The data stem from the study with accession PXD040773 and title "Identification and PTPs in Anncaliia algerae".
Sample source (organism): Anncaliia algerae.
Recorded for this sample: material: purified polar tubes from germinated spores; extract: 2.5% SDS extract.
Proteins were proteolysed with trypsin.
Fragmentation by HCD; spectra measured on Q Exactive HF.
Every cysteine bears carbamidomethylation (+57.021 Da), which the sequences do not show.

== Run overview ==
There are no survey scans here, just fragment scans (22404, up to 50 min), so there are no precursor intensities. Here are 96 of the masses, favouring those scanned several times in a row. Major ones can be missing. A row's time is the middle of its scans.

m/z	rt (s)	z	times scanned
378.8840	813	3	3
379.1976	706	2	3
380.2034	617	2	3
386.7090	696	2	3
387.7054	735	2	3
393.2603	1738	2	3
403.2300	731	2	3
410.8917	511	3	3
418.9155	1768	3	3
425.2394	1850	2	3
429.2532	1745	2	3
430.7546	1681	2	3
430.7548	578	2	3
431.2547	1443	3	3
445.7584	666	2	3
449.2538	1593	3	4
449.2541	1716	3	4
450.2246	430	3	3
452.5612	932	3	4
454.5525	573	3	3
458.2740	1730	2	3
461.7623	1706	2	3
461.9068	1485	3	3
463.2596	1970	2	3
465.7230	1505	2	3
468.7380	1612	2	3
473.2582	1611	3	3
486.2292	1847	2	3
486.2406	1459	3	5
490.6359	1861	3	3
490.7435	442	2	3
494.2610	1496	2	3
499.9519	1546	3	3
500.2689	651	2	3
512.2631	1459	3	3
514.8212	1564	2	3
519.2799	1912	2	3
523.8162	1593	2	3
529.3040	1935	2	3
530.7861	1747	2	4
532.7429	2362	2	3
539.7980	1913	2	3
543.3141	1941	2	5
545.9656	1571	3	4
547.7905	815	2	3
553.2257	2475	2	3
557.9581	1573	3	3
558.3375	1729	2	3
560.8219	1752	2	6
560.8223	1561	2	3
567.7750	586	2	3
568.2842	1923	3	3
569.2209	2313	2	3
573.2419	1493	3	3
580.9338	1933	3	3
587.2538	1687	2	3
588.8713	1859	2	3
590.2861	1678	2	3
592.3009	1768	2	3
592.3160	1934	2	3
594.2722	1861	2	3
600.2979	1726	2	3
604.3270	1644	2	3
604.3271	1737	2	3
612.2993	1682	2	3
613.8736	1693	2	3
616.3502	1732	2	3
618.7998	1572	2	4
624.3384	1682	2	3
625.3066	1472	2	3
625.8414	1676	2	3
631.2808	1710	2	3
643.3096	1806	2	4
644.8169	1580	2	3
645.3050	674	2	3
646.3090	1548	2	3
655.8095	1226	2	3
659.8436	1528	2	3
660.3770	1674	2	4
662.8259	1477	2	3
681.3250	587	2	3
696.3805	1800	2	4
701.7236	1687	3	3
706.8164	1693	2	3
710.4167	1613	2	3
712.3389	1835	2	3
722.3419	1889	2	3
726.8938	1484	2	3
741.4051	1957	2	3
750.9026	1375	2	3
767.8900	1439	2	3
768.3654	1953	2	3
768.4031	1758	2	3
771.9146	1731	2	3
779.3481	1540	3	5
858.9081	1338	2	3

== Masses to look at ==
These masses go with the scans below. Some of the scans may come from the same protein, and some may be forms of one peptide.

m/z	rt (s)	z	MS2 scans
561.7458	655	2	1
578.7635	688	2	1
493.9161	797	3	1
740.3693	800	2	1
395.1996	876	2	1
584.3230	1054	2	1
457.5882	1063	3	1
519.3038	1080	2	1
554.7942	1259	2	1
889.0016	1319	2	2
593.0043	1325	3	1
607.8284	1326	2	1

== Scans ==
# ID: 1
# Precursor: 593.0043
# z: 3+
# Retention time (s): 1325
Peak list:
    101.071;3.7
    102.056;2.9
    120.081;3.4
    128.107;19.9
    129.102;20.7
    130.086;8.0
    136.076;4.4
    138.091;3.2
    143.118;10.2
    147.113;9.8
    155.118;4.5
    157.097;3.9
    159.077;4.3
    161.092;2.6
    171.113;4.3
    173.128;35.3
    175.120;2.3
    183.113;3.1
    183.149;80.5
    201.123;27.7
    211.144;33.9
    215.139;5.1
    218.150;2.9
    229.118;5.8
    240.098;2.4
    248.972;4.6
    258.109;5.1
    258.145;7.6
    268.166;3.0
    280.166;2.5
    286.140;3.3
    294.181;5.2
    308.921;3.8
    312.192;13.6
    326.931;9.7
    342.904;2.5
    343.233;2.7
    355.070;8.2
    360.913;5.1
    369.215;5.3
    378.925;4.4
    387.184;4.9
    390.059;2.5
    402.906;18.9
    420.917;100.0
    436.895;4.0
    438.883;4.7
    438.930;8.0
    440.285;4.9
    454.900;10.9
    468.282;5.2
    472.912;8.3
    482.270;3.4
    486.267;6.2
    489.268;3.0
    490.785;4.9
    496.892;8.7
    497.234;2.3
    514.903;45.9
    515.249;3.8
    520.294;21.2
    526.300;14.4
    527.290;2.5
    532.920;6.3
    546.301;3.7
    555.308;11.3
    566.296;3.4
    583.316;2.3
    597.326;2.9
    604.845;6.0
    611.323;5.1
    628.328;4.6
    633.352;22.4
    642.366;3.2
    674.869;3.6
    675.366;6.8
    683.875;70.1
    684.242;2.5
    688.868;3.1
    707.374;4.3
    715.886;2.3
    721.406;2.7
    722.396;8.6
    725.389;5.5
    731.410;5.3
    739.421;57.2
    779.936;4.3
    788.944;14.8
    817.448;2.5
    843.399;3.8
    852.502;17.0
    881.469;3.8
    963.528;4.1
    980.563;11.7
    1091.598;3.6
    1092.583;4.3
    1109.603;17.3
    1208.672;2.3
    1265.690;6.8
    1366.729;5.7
Top candidate: VTPLTGVEQLPRPNQK, high, 99%
Source protein: 60S ribosomal protein L36 (H312_00297, A0A059F5K2)
Peak annotations: imm Q at 101.071 | imm E at 102.056 | y1-H2O+ at 129.102 | y1-NH3+ at 130.086 | y2++ at 138.091 | y1+ at 147.113 | a2+ at 173.128 | b2-H2O+ at 183.113 | b2+ at 201.123 | y2-NH3+ at 258.145 | b3-H2O+ at 280.166 | int GVE at 286.140 | int TPL-H2O at 294.181 | int TPL at 312.192 | int PLTG at 369.215 | int TGVE at 387.184 | int PLTGV at 468.282 | y8-NH3++ at 482.270 | y4+ at 486.267 | y8++ at 490.785 | y14+++ at 526.300 | y9-H2O++ at 546.301 | y9++ at 555.308 | int PLTGVE at 597.326 | y10++ at 604.845 | y11++ at 633.352 | y5+ at 642.366 | y12-H2O++ at 674.869 | y12-NH3++ at 675.366 | y12++ at 683.875 | y6-NH3+ at 722.396 | y13-H2O++ at 731.410 | y6+ at 739.421 | y14-H2O++ at 779.936 | y14++ at 788.944 | y7+ at 852.502 | y8-NH3+ at 963.528 | y8+ at 980.563 | y9-H2O+ at 1091.598 | y9-NH3+ at 1092.583 | y9+ at 1109.603 | y10+ at 1208.672 | y11+ at 1265.690

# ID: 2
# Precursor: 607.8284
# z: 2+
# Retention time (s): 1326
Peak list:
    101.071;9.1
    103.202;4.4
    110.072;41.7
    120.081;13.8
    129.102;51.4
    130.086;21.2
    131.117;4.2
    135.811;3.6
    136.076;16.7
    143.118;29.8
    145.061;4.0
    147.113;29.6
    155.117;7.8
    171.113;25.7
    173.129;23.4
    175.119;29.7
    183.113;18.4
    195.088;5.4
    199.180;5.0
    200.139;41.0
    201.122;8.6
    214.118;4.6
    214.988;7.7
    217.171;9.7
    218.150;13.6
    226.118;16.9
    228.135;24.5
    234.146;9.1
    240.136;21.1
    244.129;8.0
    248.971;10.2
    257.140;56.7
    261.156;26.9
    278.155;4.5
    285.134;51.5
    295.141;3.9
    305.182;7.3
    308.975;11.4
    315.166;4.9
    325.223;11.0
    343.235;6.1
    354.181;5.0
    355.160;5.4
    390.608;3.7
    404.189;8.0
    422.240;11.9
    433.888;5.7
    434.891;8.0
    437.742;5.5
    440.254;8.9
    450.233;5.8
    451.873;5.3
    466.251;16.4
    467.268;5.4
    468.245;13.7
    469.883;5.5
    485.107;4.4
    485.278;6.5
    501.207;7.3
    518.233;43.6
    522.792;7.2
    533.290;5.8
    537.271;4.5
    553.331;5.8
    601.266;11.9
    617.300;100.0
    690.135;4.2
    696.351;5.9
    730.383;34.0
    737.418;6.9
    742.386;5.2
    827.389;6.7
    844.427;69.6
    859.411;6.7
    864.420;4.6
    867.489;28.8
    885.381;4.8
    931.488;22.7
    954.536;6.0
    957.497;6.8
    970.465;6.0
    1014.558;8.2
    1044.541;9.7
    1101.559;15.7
Top candidate: LGSLNIVNNDR, high, 99%
Source protein: Ricin B lectin domain-containing protein (H312_01328, A0A059F230)
Peak annotations: a2+ at 143.118 | b2+ at 171.113 | y1+ at 175.119 | b3-H2O+ at 240.136 | int SLN at 315.166 | y3+ at 404.189 | b5-NH3+ at 468.245 | b5+ at 485.278 | y4-NH3+ at 501.207 | y4+ at 518.233 | y5+ at 617.300 | y6+ at 730.383 | y7+ at 844.427 | y9+ at 1044.541 | y10+ at 1101.559

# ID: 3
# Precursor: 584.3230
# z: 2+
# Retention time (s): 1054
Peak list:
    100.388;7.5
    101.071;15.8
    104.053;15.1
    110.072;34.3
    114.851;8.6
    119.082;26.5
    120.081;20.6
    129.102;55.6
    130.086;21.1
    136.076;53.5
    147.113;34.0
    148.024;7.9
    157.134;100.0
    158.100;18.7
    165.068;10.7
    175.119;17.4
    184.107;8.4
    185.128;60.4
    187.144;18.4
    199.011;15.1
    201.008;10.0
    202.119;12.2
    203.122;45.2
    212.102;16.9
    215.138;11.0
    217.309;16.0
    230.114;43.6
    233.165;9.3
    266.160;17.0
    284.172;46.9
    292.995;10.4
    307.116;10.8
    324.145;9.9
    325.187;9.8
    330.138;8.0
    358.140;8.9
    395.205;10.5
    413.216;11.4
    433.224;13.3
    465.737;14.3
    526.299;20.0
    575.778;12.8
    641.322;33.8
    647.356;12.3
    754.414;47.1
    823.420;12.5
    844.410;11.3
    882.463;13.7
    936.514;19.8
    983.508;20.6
Top candidate: ALTQLDIEHK, high, 99%
Source protein: SRP19 protein (H312_02015, A0A059F0C7)
Peak annotations: imm Q at 101.071 | imm H at 110.072 | y1-H2O+ at 129.102 | y1-NH3+ at 130.086 | y1+ at 147.113 | a2+ at 157.134 | b2+ at 185.128 | int LT-CO at 187.144 | int TQ-CO at 202.119 | int TQ-H2O at 212.102 | int LT at 215.138 | int TQ at 230.114 | y2-H2O+ at 266.160 | y2+ at 284.172 | y3-H2O+ at 395.205 | y3+ at 413.216 | y7-NH3++ at 433.224 | y4+ at 526.299 | y5+ at 641.322 | y6+ at 754.414 | y7+ at 882.463 | y8+ at 983.508

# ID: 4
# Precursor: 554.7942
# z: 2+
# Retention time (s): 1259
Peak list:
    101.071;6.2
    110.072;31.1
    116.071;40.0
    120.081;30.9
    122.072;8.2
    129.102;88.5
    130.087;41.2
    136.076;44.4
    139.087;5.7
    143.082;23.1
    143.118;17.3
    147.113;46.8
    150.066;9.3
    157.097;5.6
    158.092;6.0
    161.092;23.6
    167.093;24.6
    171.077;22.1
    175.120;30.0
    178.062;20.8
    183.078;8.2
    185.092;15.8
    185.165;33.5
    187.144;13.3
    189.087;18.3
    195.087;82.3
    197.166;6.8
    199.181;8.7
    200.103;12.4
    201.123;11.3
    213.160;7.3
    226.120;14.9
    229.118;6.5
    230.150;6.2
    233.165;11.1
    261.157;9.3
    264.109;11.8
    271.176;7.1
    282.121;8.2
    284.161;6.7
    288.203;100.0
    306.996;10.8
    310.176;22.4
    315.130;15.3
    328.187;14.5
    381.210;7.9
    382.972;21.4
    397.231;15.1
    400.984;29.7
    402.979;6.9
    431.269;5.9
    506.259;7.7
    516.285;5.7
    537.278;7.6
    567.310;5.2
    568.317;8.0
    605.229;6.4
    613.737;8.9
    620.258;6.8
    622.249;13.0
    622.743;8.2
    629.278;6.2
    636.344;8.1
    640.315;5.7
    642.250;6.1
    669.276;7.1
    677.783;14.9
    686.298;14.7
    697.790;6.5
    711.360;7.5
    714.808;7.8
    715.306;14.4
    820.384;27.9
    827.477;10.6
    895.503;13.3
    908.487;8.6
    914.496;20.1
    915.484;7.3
Top candidate: GHSLFSVAYK, medium, 75%
Source protein: 14-3-3 domain-containing protein (H312_02084, A0A059F091), if the peptide is right
Peak annotations: imm H at 110.072 | imm F at 120.081 | y1-H2O+ at 129.102 | y1-NH3+ at 130.087 | imm Y at 136.076 | y1+ at 147.113 | a2+ at 167.093 | b2+ at 195.087 | b3-H2O+ at 264.109 | b3+ at 282.121 | y5++ at 284.161 | y2+ at 310.176 | y3+ at 381.210 | y5+ at 567.310 | y7+ at 827.477 | y8+ at 914.496

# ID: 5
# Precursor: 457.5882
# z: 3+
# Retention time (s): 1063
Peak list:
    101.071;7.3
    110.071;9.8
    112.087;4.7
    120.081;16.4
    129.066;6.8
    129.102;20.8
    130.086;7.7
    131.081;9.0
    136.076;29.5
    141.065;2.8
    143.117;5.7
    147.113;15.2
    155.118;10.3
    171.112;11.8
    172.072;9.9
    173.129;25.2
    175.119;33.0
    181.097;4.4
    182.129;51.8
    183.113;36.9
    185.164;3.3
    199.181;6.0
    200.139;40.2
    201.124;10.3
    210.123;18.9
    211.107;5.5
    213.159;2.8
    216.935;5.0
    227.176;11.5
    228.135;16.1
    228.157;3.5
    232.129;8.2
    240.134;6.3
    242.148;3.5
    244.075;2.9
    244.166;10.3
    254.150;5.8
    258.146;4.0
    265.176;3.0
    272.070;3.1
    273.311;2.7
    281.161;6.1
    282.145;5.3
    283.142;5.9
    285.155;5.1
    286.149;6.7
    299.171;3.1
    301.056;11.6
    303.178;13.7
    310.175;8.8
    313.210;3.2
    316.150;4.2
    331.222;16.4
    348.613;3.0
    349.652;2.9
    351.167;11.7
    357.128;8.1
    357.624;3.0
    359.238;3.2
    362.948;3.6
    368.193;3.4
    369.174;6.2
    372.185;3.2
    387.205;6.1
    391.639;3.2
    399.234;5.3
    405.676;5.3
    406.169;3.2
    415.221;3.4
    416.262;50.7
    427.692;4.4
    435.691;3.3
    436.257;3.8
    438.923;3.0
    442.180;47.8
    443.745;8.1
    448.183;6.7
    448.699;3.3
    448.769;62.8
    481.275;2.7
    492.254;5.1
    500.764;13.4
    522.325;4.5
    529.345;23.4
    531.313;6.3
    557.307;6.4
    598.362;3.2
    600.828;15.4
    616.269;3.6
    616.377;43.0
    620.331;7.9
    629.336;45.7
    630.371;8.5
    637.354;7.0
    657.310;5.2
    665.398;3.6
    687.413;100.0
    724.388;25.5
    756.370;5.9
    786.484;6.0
Top candidate: LGSLNIVNNDRR, high, 99%
Source protein: Ricin B lectin domain-containing protein (H312_01328, A0A059F230)
Peak annotations: imm R-NH3 at 112.087 | a2+ at 143.117 | b2+ at 171.112 | y1+ at 175.119 | b3-H2O+ at 240.134 | b3+ at 258.146 | y2-H2O+ at 313.210 | y2+ at 331.222 | y6++ at 387.205 | y7++ at 443.745 | y8-NH3++ at 492.254 | y8++ at 500.764 | y9++ at 557.307 | b6+ at 598.362 | y10++ at 600.828 | y11-H2O++ at 620.331 | y11++ at 629.336 | y5-NH3+ at 657.310 | y6-NH3+ at 756.370

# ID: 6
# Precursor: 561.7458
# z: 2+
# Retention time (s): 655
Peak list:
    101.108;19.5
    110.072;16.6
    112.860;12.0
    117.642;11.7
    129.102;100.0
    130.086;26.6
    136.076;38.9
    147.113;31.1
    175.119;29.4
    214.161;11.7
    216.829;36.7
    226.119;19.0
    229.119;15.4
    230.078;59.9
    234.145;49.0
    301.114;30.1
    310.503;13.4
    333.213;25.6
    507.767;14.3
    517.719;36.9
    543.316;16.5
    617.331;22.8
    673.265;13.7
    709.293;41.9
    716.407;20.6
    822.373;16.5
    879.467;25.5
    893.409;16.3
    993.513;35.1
Top candidate: DNALSTEGCR, medium, 80%
Source protein: Ran GTPase-activating protein 1 (H312_01346, A0A059F1U7), if the peptide is right
Peak annotations: y1+ at 175.119 | b2+ at 230.078 | b3+ at 301.114 | y6+ at 709.293 | y7+ at 822.373 | y8+ at 893.409

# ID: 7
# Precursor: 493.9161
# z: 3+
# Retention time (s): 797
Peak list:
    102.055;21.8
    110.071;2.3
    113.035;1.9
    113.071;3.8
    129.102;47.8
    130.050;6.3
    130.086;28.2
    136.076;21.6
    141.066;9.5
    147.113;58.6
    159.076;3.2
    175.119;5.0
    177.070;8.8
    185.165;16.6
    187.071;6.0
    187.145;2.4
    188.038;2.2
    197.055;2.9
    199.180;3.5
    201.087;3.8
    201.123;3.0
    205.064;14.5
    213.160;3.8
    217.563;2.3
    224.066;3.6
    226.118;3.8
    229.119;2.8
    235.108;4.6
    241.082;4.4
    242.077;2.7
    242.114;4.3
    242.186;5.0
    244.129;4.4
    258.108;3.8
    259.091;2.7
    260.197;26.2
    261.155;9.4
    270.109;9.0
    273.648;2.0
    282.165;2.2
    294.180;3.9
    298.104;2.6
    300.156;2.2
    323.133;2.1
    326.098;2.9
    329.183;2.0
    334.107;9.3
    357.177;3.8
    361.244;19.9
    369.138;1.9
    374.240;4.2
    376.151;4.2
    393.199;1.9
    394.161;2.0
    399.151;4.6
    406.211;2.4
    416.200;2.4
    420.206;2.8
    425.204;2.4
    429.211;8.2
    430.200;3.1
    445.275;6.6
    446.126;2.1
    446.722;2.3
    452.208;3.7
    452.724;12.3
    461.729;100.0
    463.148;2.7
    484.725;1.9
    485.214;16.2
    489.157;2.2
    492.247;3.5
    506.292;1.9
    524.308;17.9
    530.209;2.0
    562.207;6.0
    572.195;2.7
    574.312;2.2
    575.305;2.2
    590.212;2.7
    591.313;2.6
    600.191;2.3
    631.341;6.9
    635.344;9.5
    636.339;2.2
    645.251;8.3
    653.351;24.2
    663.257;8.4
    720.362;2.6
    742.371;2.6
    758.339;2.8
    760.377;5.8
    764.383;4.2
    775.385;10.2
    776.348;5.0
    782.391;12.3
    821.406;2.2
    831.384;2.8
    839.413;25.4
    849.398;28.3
Top candidate: YKAEVEEGEALNK, high, 98%
Source protein: 14-3-3 domain-containing protein (H312_02084, A0A059F091)
Peak annotations: imm E at 102.055 | y1-H2O+ at 129.102 | y1-NH3+ at 130.086 | imm Y at 136.076 | y1+ at 147.113 | y2-NH3+ at 244.129 | int GEA at 258.108 | y2+ at 261.155 | int AEV at 300.156 | int KAE at 329.183 | y3+ at 374.240 | b7-H2O++ at 416.200 | b7++ at 425.204 | y4+ at 445.275 | b4+ at 492.247 | y5+ at 574.312 | b5+ at 591.313 | y6+ at 631.341 | b6+ at 720.362 | y7-H2O+ at 742.371 | y7+ at 760.377 | a7+ at 821.406 | b7-H2O+ at 831.384 | b7+ at 849.398

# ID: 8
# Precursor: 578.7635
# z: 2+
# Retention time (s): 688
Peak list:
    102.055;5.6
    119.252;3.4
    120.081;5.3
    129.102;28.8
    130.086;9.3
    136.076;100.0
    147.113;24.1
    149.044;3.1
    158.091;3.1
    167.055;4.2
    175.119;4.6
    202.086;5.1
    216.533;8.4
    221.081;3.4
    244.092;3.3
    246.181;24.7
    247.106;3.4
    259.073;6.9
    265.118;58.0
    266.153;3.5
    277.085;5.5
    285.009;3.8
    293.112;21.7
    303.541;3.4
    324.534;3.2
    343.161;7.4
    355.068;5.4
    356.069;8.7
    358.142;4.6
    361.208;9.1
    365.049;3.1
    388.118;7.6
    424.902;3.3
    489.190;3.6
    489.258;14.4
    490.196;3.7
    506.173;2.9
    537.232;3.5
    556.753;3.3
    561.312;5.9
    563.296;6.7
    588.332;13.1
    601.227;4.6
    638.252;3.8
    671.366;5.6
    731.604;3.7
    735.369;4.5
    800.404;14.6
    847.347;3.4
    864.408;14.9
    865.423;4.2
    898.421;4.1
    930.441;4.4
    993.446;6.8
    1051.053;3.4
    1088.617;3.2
Top candidate: YEEM(+15.99)VQDVK, high, 99%
Source protein: 14-3-3 domain-containing protein (H312_02084, A0A059F091)
Peak annotations: imm E at 102.055 | y1-H2O+ at 129.102 | y1-NH3+ at 130.086 | imm Y at 136.076 | y1+ at 147.113 | int QD at 244.092 | y2+ at 246.181 | int EM(+15.99)-H2O at 259.073 | a2+ at 265.118 | int EM(+15.99) at 277.085 | b2+ at 293.112 | int VQD at 343.161 | y3+ at 361.208 | y4+ at 489.258 | int M(+15.99)VQD at 490.196 | y5+ at 588.332 | y6-CH4SO+ at 671.366 | y6+ at 735.369 | b7-CH4SO+ at 847.347 | y7+ at 864.408 | y8+ at 993.446

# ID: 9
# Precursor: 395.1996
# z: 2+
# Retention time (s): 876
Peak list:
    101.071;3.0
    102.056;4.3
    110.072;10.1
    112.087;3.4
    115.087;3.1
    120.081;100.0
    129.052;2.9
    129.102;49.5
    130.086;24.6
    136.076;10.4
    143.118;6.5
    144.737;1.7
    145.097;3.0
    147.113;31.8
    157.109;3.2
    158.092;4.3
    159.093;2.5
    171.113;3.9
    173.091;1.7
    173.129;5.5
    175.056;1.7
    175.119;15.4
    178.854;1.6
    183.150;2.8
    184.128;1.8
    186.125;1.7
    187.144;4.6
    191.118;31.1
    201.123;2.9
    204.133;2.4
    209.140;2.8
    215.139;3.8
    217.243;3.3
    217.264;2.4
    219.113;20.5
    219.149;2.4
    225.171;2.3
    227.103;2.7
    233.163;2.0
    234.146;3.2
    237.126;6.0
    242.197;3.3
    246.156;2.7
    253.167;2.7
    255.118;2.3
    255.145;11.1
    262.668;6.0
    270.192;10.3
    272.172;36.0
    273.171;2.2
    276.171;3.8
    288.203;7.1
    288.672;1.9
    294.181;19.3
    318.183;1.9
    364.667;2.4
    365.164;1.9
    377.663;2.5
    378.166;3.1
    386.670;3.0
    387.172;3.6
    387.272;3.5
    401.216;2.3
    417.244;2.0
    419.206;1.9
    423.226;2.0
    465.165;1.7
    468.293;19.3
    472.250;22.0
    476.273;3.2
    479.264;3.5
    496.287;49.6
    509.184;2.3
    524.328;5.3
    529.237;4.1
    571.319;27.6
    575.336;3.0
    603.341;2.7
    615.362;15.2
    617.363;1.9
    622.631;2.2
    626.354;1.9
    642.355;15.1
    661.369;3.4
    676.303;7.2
Top candidate: no reliable match

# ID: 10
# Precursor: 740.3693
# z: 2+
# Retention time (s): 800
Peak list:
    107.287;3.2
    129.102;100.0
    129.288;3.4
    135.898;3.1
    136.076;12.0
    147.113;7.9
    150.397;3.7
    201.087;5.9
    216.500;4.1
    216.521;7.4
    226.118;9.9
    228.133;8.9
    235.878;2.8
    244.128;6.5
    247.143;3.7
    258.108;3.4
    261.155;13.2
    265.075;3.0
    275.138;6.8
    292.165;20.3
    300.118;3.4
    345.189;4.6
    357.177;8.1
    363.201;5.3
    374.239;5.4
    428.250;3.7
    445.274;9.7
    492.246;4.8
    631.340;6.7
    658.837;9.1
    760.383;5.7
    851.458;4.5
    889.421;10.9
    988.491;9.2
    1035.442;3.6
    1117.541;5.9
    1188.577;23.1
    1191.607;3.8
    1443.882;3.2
The same neutral mass as scan 7, in a different charge state and at about the same time. Recurring here: scan 7's b4+, y1+, y2+, y3+, y4+, y6+ and y7+.
Top candidate: YKAEVEEGEALNK, high, 99%
Source protein: 14-3-3 domain-containing protein (H312_02084, A0A059F091)
Peak annotations: y1-H2O+ at 129.102 | imm Y at 136.076 | y1+ at 147.113 | int AE at 201.087 | int LN at 228.133 | y2-NH3+ at 244.128 | int GEA at 258.108 | y2+ at 261.155 | b2-NH3+ at 275.138 | b2+ at 292.165 | b3-H2O+ at 345.189 | b3+ at 363.201 | y3+ at 374.239 | y4-NH3+ at 428.250 | y4+ at 445.274 | b4+ at 492.246 | y6+ at 631.340 | y12++ at 658.837 | y7+ at 760.383 | y8+ at 889.421 | y9+ at 988.491 | y10+ at 1117.541 | y11+ at 1188.577

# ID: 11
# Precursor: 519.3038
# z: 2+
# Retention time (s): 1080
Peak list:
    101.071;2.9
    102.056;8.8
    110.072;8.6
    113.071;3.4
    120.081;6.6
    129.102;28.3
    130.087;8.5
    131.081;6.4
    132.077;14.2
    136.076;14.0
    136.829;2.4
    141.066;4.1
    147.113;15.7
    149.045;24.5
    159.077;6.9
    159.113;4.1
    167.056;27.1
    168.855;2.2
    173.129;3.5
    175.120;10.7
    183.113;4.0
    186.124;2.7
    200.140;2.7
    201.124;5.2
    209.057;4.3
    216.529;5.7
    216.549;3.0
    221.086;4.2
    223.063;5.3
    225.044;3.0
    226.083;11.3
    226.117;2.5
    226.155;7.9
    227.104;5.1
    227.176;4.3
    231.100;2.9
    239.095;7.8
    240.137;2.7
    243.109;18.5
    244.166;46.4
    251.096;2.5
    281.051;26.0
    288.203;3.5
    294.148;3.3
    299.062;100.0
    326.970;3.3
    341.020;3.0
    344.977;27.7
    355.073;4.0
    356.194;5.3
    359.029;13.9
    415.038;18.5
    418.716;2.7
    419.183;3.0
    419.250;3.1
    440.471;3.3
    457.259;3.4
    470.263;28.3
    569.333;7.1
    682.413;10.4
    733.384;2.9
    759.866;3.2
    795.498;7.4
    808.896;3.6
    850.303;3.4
Top candidate: NQIIVPEPK, high, 99%
Source protein: Lysine--tRNA ligase (H312_01264, A0A059F2Q1)
Peak annotations: imm Q at 101.071 | imm E at 102.056 | y1-H2O+ at 129.102 | y1-NH3+ at 130.087 | y1+ at 147.113 | b2-NH3+ at 226.083 | y2-H2O+ at 226.155 | b2+ at 243.109 | y2+ at 244.166 | b3+ at 356.194 | y4+ at 470.263 | y5+ at 569.333 | y6+ at 682.413 | y7+ at 795.498

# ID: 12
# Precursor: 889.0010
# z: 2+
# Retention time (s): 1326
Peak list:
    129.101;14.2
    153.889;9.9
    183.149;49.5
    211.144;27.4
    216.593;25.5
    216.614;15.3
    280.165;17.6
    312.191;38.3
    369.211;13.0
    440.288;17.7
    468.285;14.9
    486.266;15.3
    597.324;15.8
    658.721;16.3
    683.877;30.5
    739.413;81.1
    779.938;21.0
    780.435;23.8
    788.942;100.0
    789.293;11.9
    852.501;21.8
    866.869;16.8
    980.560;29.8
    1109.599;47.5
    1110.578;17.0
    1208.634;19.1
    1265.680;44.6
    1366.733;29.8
Same neutral mass as scan 1, at another charge and at about the same time. Shared peaks include that scan's y4+, y6+, y7+, y8+, y9+, y11+, y12++ and y14++.
Top candidate: VTPLTGVEQLPRPNQK, high, 99%
Source protein: 60S ribosomal protein L36 (H312_00297, A0A059F5K2)
Peak annotations: y1-H2O+ at 129.101 | int PL-CO at 183.149 | int PL at 211.144 | b3-H2O+ at 280.165 | int TPL at 312.191 | int PLTG at 369.211 | y4+ at 486.266 | int PLTGVE at 597.324 | y12++ at 683.877 | y6+ at 739.413 | y14-H2O++ at 779.938 | y14-NH3++ at 780.435 | y14++ at 788.942 | y7+ at 852.501 | y8+ at 980.560 | y9+ at 1109.599 | y11+ at 1265.680 | y12+ at 1366.733

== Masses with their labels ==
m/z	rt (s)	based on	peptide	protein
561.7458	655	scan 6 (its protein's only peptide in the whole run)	DNALSTEGCR (uncertain)	Ran GTPase-activating protein 1 (A0A059F1U7), if the peptide is right (rests on one peptide)
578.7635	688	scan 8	YEEM(+15.99)VQDVK	14-3-3 domain-containing protein (A0A059F091)
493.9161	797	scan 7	YKAEVEEGEALNK	14-3-3 domain-containing protein (A0A059F091)
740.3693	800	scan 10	YKAEVEEGEALNK	14-3-3 domain-containing protein (A0A059F091)
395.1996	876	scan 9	unknown	-
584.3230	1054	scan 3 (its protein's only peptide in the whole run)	ALTQLDIEHK	SRP19 protein (A0A059F0C7) (rests on one peptide)
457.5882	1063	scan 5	LGSLNIVNNDRR	Ricin B lectin domain-containing protein (A0A059F230)
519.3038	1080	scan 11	NQIIVPEPK	Lysine--tRNA ligase (A0A059F2Q1)
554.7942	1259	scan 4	GHSLFSVAYK (uncertain)	14-3-3 domain-containing protein (A0A059F091), if the peptide is right
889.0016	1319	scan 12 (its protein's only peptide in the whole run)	VTPLTGVEQLPRPNQK	60S ribosomal protein L36 (A0A059F5K2) (rests on one peptide)
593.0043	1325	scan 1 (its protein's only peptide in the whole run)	VTPLTGVEQLPRPNQK	60S ribosomal protein L36 (A0A059F5K2) (rests on one peptide)
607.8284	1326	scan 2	LGSLNIVNNDR	Ricin B lectin domain-containing protein (A0A059F230)

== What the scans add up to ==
- Scans 2 and 5: 2 peptides of Ricin B lectin domain-containing protein (H312_01328, A0A059F230). These scans cover residues 94-105 of its 202 residues.
- Scans 7, 8 and 10: 2 peptides of 14-3-3 domain-containing protein (H312_02084, A0A059F091). These scans cover residues 22-30 and 138-150 of its 264 residues. Scan 4 may belong here too.